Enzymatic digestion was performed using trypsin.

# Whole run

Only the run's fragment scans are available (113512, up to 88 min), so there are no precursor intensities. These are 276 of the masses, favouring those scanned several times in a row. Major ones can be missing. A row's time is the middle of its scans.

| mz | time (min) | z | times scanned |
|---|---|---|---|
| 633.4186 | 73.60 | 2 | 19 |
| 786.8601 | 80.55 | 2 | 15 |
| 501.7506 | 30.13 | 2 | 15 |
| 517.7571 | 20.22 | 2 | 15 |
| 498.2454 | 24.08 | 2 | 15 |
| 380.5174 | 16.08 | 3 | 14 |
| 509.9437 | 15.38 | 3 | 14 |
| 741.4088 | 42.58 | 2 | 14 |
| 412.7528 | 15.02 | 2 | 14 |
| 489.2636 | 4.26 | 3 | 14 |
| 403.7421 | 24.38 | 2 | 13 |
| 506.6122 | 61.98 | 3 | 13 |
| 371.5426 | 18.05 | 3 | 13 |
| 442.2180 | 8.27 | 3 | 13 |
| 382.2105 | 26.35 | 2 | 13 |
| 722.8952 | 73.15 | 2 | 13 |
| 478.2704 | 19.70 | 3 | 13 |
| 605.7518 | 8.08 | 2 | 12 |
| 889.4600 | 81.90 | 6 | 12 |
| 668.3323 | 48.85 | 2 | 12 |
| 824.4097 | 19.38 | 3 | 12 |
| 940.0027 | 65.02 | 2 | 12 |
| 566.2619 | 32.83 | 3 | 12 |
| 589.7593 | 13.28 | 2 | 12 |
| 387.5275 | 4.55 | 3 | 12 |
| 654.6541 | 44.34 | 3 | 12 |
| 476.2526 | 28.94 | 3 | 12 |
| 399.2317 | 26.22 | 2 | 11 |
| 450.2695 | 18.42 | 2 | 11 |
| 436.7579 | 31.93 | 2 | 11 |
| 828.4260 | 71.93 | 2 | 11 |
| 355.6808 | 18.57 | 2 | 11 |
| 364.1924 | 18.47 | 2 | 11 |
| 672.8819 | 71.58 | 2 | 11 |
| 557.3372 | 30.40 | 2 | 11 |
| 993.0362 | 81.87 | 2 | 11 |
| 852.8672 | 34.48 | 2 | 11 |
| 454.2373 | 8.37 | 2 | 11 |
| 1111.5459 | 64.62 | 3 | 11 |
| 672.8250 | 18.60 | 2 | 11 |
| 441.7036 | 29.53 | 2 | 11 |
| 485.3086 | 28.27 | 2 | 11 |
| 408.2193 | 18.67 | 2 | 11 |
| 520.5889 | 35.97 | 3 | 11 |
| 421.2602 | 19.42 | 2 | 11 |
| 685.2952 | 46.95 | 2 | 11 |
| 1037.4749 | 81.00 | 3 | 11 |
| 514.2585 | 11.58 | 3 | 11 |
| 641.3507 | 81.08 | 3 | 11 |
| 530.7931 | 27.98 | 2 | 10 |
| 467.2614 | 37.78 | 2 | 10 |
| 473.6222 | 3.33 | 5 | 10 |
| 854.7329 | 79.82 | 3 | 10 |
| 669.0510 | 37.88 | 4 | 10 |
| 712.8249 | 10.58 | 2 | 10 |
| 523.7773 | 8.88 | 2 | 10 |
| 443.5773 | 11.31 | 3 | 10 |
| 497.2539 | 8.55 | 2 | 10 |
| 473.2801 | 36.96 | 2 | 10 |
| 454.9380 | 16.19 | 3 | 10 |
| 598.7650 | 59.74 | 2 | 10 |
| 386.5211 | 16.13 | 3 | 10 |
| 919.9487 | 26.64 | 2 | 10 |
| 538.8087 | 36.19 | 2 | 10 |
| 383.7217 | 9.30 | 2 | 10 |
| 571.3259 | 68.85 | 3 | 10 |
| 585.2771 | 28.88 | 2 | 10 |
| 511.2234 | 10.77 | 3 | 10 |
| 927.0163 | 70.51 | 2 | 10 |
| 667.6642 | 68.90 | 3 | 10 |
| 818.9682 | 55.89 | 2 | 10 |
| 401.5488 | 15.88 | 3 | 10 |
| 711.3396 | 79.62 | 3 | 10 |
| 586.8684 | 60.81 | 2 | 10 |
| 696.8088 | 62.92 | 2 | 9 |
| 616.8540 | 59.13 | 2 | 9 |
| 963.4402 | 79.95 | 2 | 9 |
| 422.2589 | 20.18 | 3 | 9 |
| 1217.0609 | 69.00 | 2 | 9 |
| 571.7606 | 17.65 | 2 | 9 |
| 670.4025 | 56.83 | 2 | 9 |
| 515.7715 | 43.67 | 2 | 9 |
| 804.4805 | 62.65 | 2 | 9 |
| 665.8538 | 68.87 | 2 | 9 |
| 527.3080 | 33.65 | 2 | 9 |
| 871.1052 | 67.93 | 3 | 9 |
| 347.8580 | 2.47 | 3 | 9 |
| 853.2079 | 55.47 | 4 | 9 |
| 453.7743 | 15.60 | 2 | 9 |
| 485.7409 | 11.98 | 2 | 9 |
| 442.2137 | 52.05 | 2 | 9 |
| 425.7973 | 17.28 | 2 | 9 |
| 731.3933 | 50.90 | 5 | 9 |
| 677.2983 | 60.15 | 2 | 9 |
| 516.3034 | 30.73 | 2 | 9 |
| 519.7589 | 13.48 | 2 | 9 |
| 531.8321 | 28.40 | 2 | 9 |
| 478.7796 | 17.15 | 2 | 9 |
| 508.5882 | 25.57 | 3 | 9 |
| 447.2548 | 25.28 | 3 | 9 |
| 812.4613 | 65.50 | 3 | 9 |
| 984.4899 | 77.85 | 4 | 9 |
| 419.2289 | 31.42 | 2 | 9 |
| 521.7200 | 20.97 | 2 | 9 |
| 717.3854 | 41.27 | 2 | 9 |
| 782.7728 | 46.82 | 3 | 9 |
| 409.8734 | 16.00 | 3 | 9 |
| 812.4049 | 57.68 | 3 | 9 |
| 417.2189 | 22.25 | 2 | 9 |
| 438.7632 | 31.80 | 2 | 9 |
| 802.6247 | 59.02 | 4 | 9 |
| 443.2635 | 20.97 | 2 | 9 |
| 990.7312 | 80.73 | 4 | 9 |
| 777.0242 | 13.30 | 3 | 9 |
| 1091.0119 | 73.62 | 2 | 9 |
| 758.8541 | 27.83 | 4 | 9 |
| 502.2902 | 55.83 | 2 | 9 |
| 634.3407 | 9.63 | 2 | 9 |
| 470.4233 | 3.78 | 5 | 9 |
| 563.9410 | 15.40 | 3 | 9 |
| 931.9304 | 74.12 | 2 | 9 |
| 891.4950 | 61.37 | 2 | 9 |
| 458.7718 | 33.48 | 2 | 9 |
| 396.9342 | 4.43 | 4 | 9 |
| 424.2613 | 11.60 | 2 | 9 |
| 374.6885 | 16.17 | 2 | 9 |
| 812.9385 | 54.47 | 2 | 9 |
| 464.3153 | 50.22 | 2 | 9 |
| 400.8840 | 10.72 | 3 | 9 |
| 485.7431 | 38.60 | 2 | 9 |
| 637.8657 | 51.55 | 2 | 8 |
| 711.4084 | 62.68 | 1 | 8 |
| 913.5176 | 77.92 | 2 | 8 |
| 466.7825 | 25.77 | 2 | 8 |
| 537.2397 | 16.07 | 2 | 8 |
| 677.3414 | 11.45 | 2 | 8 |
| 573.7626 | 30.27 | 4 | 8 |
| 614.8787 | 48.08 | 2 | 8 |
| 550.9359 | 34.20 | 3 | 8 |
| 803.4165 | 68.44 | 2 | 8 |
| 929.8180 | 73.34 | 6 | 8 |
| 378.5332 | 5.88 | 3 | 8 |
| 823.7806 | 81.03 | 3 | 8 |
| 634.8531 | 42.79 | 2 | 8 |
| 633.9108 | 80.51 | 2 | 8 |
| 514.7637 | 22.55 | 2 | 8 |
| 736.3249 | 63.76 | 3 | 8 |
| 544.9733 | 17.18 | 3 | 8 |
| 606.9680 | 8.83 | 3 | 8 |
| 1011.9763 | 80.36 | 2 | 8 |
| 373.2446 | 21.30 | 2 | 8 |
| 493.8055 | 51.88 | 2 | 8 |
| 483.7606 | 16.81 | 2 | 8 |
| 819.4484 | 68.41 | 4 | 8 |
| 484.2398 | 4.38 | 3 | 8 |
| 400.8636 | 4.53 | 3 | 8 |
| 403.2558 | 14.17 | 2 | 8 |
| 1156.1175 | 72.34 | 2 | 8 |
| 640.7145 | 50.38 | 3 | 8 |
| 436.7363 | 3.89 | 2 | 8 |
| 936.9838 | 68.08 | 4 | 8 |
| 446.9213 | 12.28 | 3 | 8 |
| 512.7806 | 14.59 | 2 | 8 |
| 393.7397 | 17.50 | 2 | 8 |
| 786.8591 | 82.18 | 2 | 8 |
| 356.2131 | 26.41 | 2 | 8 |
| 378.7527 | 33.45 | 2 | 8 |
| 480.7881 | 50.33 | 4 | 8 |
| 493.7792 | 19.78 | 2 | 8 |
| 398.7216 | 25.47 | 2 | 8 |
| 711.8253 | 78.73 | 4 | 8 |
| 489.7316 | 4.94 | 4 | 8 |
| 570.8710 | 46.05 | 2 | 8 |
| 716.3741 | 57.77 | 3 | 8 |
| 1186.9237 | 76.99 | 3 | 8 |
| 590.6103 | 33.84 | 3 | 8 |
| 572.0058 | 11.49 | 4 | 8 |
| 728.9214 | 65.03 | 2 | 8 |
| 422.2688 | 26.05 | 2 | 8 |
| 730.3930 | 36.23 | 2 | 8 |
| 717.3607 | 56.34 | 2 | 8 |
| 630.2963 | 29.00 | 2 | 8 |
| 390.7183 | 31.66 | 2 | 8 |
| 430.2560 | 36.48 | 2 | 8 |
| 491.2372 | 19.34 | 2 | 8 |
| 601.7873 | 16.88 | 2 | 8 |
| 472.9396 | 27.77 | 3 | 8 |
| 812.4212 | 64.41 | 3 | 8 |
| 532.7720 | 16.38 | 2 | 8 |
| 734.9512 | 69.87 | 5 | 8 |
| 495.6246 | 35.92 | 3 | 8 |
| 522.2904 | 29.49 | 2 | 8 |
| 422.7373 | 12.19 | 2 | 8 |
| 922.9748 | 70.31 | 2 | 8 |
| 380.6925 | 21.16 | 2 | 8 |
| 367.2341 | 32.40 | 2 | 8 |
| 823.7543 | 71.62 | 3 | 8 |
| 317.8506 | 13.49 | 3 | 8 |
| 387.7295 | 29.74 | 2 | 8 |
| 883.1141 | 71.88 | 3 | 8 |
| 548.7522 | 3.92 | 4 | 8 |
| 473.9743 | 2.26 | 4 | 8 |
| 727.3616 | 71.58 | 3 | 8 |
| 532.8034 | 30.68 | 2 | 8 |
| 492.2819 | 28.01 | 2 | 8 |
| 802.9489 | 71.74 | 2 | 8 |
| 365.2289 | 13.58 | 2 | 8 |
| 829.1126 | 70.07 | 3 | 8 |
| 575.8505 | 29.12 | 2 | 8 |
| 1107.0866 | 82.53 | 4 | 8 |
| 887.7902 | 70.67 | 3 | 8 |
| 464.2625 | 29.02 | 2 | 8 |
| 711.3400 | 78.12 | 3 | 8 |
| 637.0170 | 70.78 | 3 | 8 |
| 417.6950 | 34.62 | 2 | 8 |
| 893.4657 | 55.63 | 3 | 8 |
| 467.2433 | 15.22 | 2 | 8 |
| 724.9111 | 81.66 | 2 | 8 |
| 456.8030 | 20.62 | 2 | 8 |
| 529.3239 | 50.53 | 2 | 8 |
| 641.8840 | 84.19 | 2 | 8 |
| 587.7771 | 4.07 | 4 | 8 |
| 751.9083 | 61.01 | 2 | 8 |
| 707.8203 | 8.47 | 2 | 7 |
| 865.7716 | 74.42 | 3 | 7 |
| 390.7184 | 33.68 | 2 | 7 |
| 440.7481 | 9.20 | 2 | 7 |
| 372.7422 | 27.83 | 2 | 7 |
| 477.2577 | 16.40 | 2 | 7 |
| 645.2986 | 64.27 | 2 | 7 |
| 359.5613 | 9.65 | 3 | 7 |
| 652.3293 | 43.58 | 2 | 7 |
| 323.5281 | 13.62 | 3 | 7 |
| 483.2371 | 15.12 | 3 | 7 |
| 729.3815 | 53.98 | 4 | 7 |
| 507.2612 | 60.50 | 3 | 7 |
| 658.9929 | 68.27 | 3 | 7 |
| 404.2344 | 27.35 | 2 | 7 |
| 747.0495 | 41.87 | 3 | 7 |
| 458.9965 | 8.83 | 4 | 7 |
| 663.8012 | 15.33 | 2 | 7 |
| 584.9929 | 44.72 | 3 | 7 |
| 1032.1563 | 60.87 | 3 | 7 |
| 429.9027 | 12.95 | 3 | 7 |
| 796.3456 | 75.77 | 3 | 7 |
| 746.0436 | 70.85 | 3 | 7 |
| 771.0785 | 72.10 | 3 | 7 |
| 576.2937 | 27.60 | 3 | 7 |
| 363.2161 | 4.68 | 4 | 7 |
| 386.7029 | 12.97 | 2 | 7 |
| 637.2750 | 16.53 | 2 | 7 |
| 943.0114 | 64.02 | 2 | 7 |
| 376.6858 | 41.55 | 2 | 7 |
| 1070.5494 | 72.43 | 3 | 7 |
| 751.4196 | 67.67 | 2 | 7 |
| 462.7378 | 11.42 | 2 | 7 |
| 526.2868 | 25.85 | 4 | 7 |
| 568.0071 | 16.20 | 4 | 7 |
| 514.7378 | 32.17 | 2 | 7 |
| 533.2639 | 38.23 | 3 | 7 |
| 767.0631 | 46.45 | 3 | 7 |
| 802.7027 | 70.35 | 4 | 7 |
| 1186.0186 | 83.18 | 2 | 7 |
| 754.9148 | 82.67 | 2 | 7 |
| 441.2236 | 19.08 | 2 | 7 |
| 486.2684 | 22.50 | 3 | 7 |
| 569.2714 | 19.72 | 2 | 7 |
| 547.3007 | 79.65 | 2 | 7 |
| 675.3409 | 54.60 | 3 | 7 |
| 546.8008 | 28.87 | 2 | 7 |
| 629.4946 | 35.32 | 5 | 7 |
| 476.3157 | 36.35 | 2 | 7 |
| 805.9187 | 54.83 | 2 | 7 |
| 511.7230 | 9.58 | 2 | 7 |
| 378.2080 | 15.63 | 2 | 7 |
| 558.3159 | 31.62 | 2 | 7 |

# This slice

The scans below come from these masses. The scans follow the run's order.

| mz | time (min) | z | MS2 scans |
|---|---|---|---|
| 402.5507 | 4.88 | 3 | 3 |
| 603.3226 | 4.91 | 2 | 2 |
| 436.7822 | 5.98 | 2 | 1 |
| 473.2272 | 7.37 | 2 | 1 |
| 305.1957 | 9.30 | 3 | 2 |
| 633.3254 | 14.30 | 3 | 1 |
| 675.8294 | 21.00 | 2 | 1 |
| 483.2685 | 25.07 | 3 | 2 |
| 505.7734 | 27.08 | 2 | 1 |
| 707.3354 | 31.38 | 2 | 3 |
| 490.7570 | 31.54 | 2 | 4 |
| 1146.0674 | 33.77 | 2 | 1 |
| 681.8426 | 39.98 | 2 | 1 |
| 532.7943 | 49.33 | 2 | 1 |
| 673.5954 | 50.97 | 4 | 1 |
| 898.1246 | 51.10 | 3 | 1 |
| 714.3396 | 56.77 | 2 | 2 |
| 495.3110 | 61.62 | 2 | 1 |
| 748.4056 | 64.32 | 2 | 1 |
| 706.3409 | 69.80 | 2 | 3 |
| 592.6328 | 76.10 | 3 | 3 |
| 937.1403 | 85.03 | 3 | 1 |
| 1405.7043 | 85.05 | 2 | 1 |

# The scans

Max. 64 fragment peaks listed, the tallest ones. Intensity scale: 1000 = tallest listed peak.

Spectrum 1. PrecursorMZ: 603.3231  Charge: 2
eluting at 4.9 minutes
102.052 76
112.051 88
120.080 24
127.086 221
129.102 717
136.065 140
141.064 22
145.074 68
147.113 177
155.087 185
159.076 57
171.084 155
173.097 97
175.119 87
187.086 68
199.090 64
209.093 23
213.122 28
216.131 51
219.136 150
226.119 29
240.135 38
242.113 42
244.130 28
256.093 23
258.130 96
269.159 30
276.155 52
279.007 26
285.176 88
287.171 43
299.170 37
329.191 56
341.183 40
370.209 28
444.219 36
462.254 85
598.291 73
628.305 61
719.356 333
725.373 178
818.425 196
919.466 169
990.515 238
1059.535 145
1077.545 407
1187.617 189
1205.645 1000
Candidates:
1. KSATVGAEVSEK (99%)
Marked peaks: 129.102 [y1-H2O+]; 147.113 [y1+]; 216.131 [b2+]; 269.159 [b3-H2O+]; 276.155 [y2+]; 287.171 [b3+]; 299.170 [b7-H2O++]; 370.209 [b4-H2O+]; 462.254 [y4+]; 719.356 [y7+]; 818.425 [y8+]; 919.466 [y9+]; 990.515 [y10+]; 1059.535 [b11+]; 1077.545 [y11+]; 1205.645 [p+]

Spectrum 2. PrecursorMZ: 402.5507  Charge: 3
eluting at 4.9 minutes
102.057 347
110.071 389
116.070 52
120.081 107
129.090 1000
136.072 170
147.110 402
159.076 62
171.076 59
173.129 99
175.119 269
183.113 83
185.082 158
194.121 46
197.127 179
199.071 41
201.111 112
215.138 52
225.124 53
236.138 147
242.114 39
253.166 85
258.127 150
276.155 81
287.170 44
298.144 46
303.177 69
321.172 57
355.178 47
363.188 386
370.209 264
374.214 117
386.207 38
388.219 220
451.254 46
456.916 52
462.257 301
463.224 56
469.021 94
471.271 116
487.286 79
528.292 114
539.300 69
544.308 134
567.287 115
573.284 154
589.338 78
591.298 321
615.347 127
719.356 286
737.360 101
The same neutral mass as scan 1, in a different charge state and at about the same time. Shared peaks include scan 1's b3+, y2+, y4+ and y7+.
Candidates:
1. KSATVGAEVSEK (99%)
Marked peaks: 276.155 [y2+]; 287.170 [b3+]; 363.188 [y3+]; 370.209 [b4-H2O+]; 388.219 [b4+]; 462.257 [y4+]; 487.286 [b5+]; 544.308 [b6+]; 573.284 [y5-H2O+]; 591.298 [y5+]; 615.347 [b7+]; 719.356 [y7+]

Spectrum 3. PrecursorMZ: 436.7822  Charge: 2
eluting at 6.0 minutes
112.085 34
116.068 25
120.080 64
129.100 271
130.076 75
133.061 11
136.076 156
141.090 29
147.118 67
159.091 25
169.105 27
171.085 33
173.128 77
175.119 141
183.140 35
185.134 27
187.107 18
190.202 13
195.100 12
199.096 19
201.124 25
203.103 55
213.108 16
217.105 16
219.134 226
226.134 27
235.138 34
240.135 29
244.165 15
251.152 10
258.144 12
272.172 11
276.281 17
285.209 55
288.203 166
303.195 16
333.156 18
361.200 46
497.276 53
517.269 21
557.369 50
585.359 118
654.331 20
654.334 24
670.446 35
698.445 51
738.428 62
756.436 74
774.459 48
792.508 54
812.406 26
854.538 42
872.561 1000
Candidates: unassigned

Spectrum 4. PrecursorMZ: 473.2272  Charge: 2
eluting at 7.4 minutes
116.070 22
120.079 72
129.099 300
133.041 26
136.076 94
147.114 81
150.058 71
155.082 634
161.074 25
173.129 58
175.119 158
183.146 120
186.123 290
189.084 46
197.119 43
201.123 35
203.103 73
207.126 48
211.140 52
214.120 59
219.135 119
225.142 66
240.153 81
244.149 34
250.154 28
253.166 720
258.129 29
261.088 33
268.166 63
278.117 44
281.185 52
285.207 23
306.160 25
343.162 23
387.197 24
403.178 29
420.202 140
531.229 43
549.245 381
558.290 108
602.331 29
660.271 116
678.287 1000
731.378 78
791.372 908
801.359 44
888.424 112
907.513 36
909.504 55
Candidates:
1. GPLEENMR (99%)
Marked peaks: 155.082 [b2+]; 175.119 [y1+]; 250.154 [b3-H2O+]; 268.166 [b3+]; 306.160 [y2+]; 403.178 [y3-NH3+]; 420.202 [y3+]; 531.229 [y4-H2O+]; 549.245 [y4+]; 660.271 [y5-H2O+]; 678.287 [y5+]; 791.372 [y6+]; 888.424 [y7+]

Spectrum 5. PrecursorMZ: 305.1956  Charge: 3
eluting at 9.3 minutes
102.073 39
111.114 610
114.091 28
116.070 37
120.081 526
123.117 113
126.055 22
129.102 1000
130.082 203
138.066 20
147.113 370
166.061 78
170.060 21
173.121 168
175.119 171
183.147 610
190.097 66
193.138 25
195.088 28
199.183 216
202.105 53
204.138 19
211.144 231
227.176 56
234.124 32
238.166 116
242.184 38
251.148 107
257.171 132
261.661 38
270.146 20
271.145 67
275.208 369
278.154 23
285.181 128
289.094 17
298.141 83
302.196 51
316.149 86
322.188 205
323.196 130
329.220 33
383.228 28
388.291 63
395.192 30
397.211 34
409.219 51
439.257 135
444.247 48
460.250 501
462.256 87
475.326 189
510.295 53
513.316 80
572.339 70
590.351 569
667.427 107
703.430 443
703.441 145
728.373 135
Candidates:
1. PILDSIKK (90%)
2. LIPDIKSK (5%)
More than one sequence is compatible with the scan.
Marked peaks (best match): 129.102 [y1-H2O+]; 147.113 [y1+]; 183.147 [a2+]; 211.144 [b2+]; 238.166 [y4++]; 275.208 [y2+]; 298.141 [int. LDS-H2O]; 316.149 [int. LDS]; 329.220 [int. SIK]; 388.291 [y3+]; 439.257 [b4+]; 444.247 [int. DSIK]; 475.326 [y4+]; 572.339 [y5-H2O+]; 590.351 [y5+]; 703.430 [y6+]

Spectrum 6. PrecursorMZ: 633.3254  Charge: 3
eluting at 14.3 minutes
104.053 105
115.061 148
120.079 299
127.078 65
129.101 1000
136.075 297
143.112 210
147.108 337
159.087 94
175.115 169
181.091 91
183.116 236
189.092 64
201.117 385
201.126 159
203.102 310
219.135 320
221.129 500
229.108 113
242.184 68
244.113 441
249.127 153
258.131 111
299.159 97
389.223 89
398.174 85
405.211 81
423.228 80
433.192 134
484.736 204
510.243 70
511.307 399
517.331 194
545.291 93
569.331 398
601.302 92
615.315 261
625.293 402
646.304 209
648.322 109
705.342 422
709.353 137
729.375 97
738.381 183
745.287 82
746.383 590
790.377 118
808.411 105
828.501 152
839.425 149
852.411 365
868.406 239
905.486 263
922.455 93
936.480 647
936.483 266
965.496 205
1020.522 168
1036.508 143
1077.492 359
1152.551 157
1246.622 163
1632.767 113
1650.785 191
Candidates:
1. RFRGN(deam)ISEPTIGYGSNK selected as M+1 (40%)
2. RFRGNISEPTIGYGSNK selected as M+2 (35%)
The extra dalton could be deamidation or an isotope peak.
Marked peaks (best match): 120.079 [imm(F)]; 129.101 [y1-H2O+]; 136.075 [imm(Y)]; 405.211 [y4+]; 625.293 [y6+]; 738.381 [y7+]; 839.425 [y8+]; 936.480 [y9+]; 1152.551 [y11+]

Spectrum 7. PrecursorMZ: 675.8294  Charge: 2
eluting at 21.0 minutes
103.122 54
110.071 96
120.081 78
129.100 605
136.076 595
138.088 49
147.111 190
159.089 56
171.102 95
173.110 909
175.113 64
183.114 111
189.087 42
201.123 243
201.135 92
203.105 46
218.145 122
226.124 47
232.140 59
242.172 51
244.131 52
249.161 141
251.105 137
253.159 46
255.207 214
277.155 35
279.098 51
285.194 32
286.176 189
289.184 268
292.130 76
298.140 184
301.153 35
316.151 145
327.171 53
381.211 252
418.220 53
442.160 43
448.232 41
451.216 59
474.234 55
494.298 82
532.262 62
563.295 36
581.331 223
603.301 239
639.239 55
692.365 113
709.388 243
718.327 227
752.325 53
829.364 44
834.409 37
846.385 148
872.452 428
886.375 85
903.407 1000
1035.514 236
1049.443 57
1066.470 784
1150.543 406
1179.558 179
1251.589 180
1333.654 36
Candidates:
1. VTDYYQSIYAK (99%)
Marked peaks: 136.076 [imm(Y)]; 147.111 [y1+]; 183.114 [b2-H2O+]; 201.123 [b2+]; 298.140 [b3-H2O+]; 316.151 [b3+]; 381.211 [y3+]; 442.160 [int. DYY]; 494.298 [y4+]; 581.331 [y5+]; 692.365 [y6-NH3+]; 709.388 [y6+]; 752.325 [b6-H2O+]; 872.452 [y7+]; 1035.514 [y8+]; 1150.543 [y9+]; 1251.589 [y10+]

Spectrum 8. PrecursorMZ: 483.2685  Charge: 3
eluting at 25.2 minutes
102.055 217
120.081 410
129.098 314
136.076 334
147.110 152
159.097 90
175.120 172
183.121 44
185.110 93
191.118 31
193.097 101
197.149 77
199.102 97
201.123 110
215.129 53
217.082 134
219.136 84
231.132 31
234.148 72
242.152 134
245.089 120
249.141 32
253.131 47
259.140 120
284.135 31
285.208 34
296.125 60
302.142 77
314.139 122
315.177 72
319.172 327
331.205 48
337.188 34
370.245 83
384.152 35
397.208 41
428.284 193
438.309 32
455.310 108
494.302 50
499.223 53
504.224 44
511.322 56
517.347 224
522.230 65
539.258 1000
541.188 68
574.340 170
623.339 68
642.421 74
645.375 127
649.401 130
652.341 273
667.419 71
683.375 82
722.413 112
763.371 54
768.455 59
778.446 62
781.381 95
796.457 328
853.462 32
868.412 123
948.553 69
Candidates:
1. KLQIPSELGYGSR (99%)
Marked peaks: 102.055 [imm(E)]; 136.076 [imm(Y)]; 175.120 [y1+]; 217.082 [int. SE]; 242.152 [int. LQ]; 302.142 [y3-NH3+]; 319.172 [y3+]; 370.245 [b3+]; 522.230 [y5-NH3+]; 539.258 [y5+]; 649.401 [b6-H2O+]; 652.341 [y6+]; 667.419 [b6+]; 763.371 [y7-H2O+]; 778.446 [b7-H2O+]; 781.381 [y7+]; 796.457 [b7+]; 868.412 [y8+]; 948.553 [b9-H2O+]

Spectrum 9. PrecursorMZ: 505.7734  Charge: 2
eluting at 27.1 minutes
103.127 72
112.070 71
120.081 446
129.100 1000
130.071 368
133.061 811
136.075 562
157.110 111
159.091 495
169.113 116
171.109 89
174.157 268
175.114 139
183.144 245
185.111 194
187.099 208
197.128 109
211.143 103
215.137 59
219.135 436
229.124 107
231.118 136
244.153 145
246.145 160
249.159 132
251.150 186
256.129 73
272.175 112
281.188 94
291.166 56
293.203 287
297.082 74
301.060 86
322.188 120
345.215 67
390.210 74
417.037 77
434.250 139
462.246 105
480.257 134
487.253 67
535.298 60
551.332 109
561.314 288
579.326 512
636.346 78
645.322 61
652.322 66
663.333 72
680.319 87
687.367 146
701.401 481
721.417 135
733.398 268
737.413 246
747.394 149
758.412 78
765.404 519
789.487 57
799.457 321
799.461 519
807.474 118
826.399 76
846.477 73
Candidates:
1. LHAGTVWIN (99%)
Marked peaks: 133.061 [y1+]; 159.091 [imm(W)]; 246.145 [y2+]; 251.150 [b2+]; 322.188 [b3+]; 462.246 [b5-H2O+]; 480.257 [b5+]; 551.332 [a6+]; 561.314 [b6-H2O+]; 579.326 [b6+]; 737.413 [a7+]; 747.394 [b7-H2O+]; 765.404 [b7+]

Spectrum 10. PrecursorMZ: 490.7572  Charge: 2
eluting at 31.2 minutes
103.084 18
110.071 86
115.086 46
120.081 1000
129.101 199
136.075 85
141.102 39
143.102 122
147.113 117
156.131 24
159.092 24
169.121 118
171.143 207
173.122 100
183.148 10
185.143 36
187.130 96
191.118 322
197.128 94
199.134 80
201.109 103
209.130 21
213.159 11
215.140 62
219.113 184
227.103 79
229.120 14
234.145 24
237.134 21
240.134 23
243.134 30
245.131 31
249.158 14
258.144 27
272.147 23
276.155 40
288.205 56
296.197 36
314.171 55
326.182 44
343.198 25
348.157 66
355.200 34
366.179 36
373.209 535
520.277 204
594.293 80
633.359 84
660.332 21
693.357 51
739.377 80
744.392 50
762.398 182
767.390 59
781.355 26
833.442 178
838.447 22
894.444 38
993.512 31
Candidates:
1. FAEIFPEK (99%)
Marked peaks: 120.081 [imm(F)]; 129.101 [y1-H2O+]; 147.113 [y1+]; 191.118 [a2+]; 215.140 [int. EI-CO]; 219.113 [b2+]; 227.103 [int. PE]; 243.134 [int. EI]; 245.131 [int. FP]; 258.144 [y2-H2O+]; 276.155 [y2+]; 314.171 [int. AEI]; 348.157 [b3+]; 355.200 [y3-H2O+]; 373.209 [y3+]; 520.277 [y4+]; 633.359 [y5+]; 744.392 [y6-H2O+]; 762.398 [y6+]; 833.442 [y7+]

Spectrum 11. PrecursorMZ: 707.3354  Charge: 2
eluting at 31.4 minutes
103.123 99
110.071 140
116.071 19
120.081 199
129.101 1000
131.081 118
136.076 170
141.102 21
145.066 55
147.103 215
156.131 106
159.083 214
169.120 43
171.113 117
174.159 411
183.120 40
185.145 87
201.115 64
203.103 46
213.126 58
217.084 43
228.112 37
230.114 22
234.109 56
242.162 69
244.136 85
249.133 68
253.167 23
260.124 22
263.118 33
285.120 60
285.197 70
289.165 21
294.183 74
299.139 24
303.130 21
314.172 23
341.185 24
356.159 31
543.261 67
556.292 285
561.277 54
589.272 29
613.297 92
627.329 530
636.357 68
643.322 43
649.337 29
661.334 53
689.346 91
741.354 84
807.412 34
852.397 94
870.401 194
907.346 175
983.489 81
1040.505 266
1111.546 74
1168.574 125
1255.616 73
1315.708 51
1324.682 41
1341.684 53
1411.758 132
Candidates:
1. SASGAGLEQDGFFK (99%)
Marked peaks: 120.081 [imm(F)]; 129.101 [y1-H2O+]; 131.081 [a2+]; 285.120 [b4-H2O+]; 294.183 [y2+]; 303.130 [b4+]; 356.159 [b5-H2O+]; 613.297 [y5+]; 741.354 [y6+]; 852.397 [y7-H2O+]; 870.401 [y7+]; 983.489 [y8+]; 1040.505 [y9+]; 1111.546 [y10+]; 1168.574 [y11+]; 1255.616 [y12+]

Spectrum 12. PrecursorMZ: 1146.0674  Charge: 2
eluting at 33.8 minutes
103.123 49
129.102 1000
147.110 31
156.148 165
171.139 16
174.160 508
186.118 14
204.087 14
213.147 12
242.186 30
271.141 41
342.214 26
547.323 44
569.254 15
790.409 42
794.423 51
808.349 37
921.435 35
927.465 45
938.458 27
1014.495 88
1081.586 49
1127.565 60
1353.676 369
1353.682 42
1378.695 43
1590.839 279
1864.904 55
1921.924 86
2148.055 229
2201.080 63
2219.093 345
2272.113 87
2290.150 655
Candidates:
1. VGNVGPDDALPEISHAGDVATTR (90%)
Marked peaks: 129.102 [a2+]; 271.141 [b3+]; 547.323 [y5+]; 790.409 [y8+]; 808.349 [b9-NH3+]; 921.435 [b10-NH3+]; 927.465 [y9+]; 938.458 [b10+]; 1014.495 [y10+]; 1353.676 [y13+]; 1864.904 [y18+]; 1921.924 [y19+]

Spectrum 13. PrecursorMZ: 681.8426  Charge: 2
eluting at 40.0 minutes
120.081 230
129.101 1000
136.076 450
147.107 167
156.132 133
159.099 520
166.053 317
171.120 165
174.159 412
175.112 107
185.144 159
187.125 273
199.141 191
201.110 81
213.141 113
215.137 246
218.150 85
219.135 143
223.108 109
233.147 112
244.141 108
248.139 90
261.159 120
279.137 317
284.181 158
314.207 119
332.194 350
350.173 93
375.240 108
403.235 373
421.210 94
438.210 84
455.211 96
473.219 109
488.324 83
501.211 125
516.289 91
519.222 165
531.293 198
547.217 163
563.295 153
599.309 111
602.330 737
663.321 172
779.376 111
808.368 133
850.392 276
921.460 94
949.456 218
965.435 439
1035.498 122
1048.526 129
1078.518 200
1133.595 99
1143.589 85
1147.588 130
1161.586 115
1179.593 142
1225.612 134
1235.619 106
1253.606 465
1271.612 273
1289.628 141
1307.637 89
Candidates: none found

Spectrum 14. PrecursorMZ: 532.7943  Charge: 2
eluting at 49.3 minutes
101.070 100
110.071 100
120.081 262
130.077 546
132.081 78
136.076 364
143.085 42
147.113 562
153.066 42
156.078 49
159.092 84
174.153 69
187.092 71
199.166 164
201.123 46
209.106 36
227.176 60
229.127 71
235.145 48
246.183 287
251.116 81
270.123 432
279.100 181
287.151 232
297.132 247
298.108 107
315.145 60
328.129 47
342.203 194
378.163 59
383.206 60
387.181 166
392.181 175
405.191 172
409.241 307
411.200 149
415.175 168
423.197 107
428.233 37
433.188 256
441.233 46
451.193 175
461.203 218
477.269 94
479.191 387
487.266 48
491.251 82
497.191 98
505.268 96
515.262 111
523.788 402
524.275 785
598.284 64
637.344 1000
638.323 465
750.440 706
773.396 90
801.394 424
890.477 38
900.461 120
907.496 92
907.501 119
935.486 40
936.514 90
Candidates:
1. QWLIDYVK (99%)
Marked peaks: 101.070 [a1+]; 136.076 [imm(Y)]; 147.113 [y1+]; 159.092 [imm(W)]; 227.176 [int. LI]; 246.183 [y2+]; 287.151 [a2+]; 297.132 [b2-H2O+]; 315.145 [b2+]; 342.203 [int. LID]; 378.163 [int. DYV]; 392.181 [int. IDY]; 409.241 [y3+]; 411.200 [b3-NH3+]; 428.233 [b3+]; 491.251 [int. IDYV]; 505.268 [int. LIDY]; 523.788 [p-H2O++]; 524.275 [y4+]; 637.344 [y5+]; 638.323 [b5-H2O+]; 750.440 [y6+]; 801.394 [b6-H2O+]; 900.461 [b7-H2O+]; 936.514 [y7+]

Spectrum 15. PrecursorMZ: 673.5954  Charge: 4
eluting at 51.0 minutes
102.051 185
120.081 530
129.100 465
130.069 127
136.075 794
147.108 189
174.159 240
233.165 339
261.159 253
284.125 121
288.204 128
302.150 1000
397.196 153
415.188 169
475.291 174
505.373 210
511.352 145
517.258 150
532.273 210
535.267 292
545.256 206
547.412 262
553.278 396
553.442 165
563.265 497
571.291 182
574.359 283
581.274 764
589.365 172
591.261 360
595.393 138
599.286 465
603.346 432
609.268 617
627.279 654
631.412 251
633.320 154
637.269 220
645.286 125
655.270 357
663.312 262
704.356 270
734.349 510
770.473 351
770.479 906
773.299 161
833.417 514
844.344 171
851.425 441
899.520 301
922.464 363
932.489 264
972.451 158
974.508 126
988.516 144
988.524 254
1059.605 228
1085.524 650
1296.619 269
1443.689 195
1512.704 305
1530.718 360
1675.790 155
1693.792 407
Candidates:
1. RNEEEDAKNPLFSYVEPVVVASAK (90%)
Marked peaks: 120.081 [imm(F)]; 136.075 [imm(Y)]; 475.291 [y5+]; 574.359 [y6+]; 770.479 [y8+]; 773.299 [b6+]; 844.344 [b7+]; 899.520 [y9+]; 972.451 [b8+]; 1296.619 [b11+]; 1443.689 [b12+]; 1512.704 [b13-H2O+]; 1530.718 [b13+]; 1675.790 [b14-H2O+]; 1693.792 [b14+]

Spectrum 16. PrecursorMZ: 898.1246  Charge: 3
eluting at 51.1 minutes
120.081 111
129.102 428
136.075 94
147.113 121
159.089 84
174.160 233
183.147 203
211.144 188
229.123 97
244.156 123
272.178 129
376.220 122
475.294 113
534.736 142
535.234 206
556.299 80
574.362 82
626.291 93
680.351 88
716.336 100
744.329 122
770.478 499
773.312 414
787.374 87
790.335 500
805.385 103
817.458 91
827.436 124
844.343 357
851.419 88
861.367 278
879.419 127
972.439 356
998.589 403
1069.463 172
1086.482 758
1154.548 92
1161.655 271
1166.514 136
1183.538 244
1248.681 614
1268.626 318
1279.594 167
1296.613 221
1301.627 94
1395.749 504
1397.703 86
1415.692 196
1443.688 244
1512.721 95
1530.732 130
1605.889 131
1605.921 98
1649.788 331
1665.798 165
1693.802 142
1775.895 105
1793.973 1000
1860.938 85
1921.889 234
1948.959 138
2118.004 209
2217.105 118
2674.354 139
Candidates:
1. RNEEEDAKNPLFSYVEPVVVASAK selected as M+1 (99%)
Marked peaks: 120.081 [imm(F)]; 129.102 [y1-H2O+]; 136.075 [imm(Y)]; 147.113 [y1+]; 211.144 [int. PL]; 376.220 [y4+]; 475.294 [y5+]; 534.736 [b9-H2O++]; 535.234 [b9-NH3++]; 574.362 [y6+]; 770.478 [y8+]; 773.312 [b6+]; 844.343 [b7+]; 972.439 [b8+]; 998.589 [y10+]; 1069.463 [b9-NH3+]; 1086.482 [b9+]; 1161.655 [y11+]; 1166.514 [b10-NH3+]; 1183.538 [b10+]; 1248.681 [y12+]; 1268.626 [a11+]; 1279.594 [b11-NH3+]; 1296.613 [b11+]; 1395.749 [y13+]; 1415.692 [a12+]; 1443.688 [b12+]; 1512.721 [b13-H2O+]; 1530.732 [b13+]; 1605.889 [y15+]; 1665.798 [a14+]; 1693.802 [b14+]; 1921.889 [b16+]; 2118.004 [b18+]; 2217.105 [b19+]

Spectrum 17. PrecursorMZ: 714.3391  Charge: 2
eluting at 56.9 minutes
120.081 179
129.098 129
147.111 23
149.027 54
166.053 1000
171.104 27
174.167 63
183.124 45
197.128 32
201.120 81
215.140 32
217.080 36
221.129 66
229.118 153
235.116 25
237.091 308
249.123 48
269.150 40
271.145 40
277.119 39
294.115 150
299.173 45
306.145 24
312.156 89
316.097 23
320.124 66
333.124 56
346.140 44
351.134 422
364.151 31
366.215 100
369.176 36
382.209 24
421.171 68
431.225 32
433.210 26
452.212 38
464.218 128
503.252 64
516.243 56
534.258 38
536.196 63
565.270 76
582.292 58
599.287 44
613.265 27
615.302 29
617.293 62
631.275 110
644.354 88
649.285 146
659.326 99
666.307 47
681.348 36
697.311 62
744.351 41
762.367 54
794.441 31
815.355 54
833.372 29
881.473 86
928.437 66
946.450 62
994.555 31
Candidates:
1. IDTFGDLTTIGGAM(ox) (99%)
Marked peaks: 120.081 [imm(F)]; 166.053 [y1+]; 197.128 [int. LT-H2O]; 201.120 [a2+]; 215.140 [int. LT]; 217.080 [int. DT]; 221.129 [int. TF-CO]; 229.118 [b2+]; 237.091 [y2+]; 249.123 [int. TF]; 294.115 [y3+]; 299.173 [int. IGGA]; 306.145 [int. TFG]; 312.156 [b3-H2O+]; 320.124 [int. FGD]; 333.124 [y4-H2O+]; 346.140 [int. DTF-H2O]; 351.134 [y4+]; 364.151 [int. DTF]; 421.171 [int. DTFG]; 433.210 [int. FGDL]; 464.218 [y5+]; 516.243 [b5-H2O+]; 534.258 [b5+]; 565.270 [y6+]; 631.275 [b6-H2O+]; 649.285 [b6+]; 666.307 [y7+]; 744.351 [b7-H2O+]; 762.367 [b7+]; 946.450 [b9-H2O+]

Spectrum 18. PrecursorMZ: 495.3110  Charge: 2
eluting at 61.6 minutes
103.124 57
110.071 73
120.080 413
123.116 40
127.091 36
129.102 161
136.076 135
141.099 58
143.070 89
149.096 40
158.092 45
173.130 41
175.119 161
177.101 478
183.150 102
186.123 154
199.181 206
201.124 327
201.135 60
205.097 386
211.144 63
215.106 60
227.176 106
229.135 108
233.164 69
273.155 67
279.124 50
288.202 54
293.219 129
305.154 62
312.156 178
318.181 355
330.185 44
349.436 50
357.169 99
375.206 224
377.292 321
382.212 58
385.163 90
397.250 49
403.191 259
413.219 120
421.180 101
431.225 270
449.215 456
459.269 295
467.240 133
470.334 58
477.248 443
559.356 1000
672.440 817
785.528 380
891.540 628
Candidates:
1. GFLLLASLR (80%)
Marked peaks: 120.080 [imm(F)]; 158.092 [y1-NH3+]; 175.119 [y1+]; 177.101 [a2+]; 205.097 [b2+]; 288.202 [y2+]; 318.181 [b3+]; 559.356 [y5+]; 672.440 [y6+]; 785.528 [y7+]

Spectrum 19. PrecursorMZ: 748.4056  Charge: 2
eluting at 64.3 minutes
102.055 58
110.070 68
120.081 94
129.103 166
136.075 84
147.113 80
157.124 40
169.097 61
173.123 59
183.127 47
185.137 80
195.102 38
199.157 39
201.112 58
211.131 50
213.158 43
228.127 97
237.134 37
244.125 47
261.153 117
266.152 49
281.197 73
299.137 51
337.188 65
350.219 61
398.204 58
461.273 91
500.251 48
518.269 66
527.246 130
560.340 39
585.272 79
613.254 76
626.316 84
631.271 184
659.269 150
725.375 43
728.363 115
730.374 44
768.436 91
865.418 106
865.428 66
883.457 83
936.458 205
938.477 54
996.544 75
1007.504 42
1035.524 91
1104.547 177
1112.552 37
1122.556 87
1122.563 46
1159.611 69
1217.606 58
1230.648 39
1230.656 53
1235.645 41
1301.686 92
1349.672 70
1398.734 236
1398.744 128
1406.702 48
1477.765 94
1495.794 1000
Candidates:
1. PPAAYLDHAVSLNK (90%)
Marked peaks: 110.070 [imm(H)]; 129.103 [y1-H2O+]; 136.075 [imm(Y)]; 147.113 [y1+]; 244.125 [y2-NH3+]; 261.153 [y2+]; 266.152 [b3+]; 337.188 [b4+]; 461.273 [y4+]; 500.251 [b5+]; 518.269 [b10++]; 560.340 [y5+]; 728.363 [b7+]; 768.436 [y7+]; 865.418 [b8+]; 883.457 [y8+]; 936.458 [b9+]; 996.544 [y9+]; 1035.524 [b10+]; 1104.547 [b11-H2O+]; 1122.556 [b11+]; 1159.611 [y10+]; 1230.648 [y11+]; 1235.645 [b12+]; 1301.686 [y12+]; 1349.672 [b13+]; 1398.734 [y13+]; 1495.794 [p+]

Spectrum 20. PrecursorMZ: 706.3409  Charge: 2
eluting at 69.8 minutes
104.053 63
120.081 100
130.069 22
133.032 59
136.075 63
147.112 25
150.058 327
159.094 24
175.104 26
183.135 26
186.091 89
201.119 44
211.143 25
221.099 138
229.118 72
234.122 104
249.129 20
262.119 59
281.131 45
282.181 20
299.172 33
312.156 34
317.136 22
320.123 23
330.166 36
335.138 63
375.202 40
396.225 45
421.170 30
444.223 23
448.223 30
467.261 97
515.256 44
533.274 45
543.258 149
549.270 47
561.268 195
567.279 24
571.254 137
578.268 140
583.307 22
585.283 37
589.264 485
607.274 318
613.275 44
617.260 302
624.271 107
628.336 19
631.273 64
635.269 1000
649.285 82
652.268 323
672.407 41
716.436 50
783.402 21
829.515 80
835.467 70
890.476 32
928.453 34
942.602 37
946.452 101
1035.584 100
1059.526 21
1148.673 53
Compared with scan 17, this peptide measures about 16.00 Da lighter. Shared peaks include that scan's b2+ and b6+. Shifted by that mass: that scan's y1+ to 150.058, y4+ to 335.138, y5+ to 448.223, y6+ to 549.270.
Candidates:
1. IDTFGDLTTIGGAM (99%)
Marked peaks: 104.053 [imm(M)]; 120.081 [imm(F)]; 150.058 [y1+]; 229.118 [b2+]; 312.156 [b3-H2O+]; 330.166 [b3+]; 335.138 [y4+]; 448.223 [y5+]; 549.270 [y6+]; 631.273 [b6-H2O+]; 649.285 [b6+]; 946.452 [b9-H2O+]; 1059.526 [b10-H2O+]

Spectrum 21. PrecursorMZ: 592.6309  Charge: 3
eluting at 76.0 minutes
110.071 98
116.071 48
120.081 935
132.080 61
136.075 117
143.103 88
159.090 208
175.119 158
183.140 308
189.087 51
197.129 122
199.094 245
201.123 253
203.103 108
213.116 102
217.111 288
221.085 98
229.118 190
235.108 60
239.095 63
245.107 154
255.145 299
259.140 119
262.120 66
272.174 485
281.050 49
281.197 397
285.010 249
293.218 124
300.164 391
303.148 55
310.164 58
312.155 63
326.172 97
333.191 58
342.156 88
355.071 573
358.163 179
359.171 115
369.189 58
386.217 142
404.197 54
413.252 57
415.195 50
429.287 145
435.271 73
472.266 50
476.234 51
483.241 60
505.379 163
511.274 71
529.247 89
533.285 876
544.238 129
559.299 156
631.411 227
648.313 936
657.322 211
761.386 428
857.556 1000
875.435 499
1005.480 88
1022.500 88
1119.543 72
Candidates:
1. LWLDEPFNLDFNPR (99%)
Marked peaks: 120.081 [imm(F)]; 159.090 [imm(W)]; 175.119 [y1+]; 201.123 [int. LD-CO]; 229.118 [int. LD]; 255.145 [y2-NH3+]; 262.120 [int. FN]; 272.174 [y2+]; 358.163 [int. LDE]; 359.171 [int. PFN]; 369.189 [y3-NH3+]; 386.217 [y3+]; 413.252 [b3+]; 415.195 [int. WLD]; 533.285 [y4+]; 544.238 [int. WLDE]; 648.313 [y5+]; 657.322 [b5+]; 761.386 [y6+]; 875.435 [y7+]; 1005.480 [y8-NH3+]; 1022.500 [y8+]; 1119.543 [y9+]

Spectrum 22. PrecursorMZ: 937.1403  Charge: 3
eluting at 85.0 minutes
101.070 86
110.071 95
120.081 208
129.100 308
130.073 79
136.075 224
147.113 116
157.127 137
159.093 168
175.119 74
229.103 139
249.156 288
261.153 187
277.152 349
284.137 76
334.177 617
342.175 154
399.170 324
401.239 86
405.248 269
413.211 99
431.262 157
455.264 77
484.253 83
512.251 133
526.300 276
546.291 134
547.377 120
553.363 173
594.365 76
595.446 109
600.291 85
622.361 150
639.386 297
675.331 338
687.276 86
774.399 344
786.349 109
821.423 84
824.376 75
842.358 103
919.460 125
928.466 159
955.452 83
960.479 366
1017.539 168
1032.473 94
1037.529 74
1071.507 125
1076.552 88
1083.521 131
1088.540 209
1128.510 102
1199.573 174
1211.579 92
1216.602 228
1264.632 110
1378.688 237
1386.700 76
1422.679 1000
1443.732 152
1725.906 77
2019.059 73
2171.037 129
Candidates:
1. AIINNIPWDISEGGIQQWVEDGLNK (99%)
Marked peaks: 101.070 [imm(Q)]; 147.113 [y1+]; 159.093 [imm(W)]; 261.153 [y2+]; 342.175 [int. INN]; 399.170 [int. PWD]; 431.262 [y4+]; 455.264 [int. IINN]; 512.251 [int. IPWD]; 526.300 [b5+]; 546.291 [y5+]; 600.291 [y10-NH3++]; 622.361 [b6-NH3+]; 639.386 [b6+]; 675.331 [y6+]; 774.399 [y7+]; 960.479 [y8+]; 1037.529 [b9+]; 1071.507 [y9-NH3+]; 1088.540 [y9+]; 1199.573 [y21++]; 1216.602 [y10+]; 1386.700 [y12+]; 1443.732 [y13+]; 2171.037 [y19+]

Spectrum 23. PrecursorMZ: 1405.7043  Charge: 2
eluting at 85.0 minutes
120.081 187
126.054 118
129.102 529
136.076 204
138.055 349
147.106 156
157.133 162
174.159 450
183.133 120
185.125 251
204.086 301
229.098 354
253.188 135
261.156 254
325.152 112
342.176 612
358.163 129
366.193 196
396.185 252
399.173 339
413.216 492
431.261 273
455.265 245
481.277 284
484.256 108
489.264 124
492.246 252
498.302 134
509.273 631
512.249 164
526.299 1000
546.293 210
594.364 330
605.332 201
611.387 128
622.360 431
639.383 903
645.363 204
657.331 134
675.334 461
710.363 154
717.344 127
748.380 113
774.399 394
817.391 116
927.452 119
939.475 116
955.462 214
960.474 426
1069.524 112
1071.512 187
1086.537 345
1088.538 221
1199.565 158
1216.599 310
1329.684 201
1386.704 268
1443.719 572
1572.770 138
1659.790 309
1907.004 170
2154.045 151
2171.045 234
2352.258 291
Candidates:
1. AIINNIPWDISEGGIQQWVEDGLNK selected as M+1 (99%)
Marked peaks: 129.102 [y1-H2O+]; 157.133 [a2+]; 185.125 [b2+]; 261.156 [y2+]; 342.176 [int. INN]; 431.261 [y4+]; 455.265 [int. IINN]; 498.302 [a5+]; 509.273 [b5-NH3+]; 512.249 [int. IPWD]; 526.299 [b5+]; 546.293 [y5+]; 611.387 [a6+]; 622.360 [b6-NH3+]; 639.383 [b6+]; 675.334 [y6+]; 774.399 [y7+]; 960.474 [y8+]; 1071.512 [y9-NH3+]; 1088.538 [y9+]; 1216.599 [y10+]; 1329.684 [y11+]; 1386.704 [y12+]; 1443.719 [y13+]; 1572.770 [y14+]; 1659.790 [y15+]; 2171.045 [y19+]

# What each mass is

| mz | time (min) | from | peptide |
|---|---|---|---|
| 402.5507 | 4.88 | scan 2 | KSATVGAEVSEK |
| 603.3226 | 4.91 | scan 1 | KSATVGAEVSEK |
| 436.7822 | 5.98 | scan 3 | unknown |
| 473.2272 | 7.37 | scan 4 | GPLEENMR |
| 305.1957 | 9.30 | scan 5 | PILDSIKK |
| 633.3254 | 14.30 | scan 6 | RFRGN(deam)ISEPTIGYGSNK selected as M+1 (only a guess) |
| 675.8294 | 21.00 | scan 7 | VTDYYQSIYAK |
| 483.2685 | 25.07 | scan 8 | KLQIPSELGYGSR |
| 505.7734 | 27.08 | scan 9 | LHAGTVWIN |
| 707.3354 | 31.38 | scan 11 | SASGAGLEQDGFFK |
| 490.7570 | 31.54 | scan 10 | FAEIFPEK |
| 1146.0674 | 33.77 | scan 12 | VGNVGPDDALPEISHAGDVATTR |
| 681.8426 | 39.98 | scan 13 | unknown |
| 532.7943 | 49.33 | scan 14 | QWLIDYVK |
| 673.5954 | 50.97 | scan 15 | RNEEEDAKNPLFSYVEPVVVASAK |
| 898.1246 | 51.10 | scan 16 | RNEEEDAKNPLFSYVEPVVVASAK selected as M+1 |
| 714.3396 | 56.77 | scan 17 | IDTFGDLTTIGGAM(ox) |
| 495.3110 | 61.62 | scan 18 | GFLLLASLR (uncertain) |
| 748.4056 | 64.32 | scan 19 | PPAAYLDHAVSLNK |
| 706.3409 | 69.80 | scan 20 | IDTFGDLTTIGGAM |
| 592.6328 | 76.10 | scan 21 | LWLDEPFNLDFNPR |
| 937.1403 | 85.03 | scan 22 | AIINNIPWDISEGGIQQWVEDGLNK |
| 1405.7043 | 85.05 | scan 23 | AIINNIPWDISEGGIQQWVEDGLNK selected as M+1 |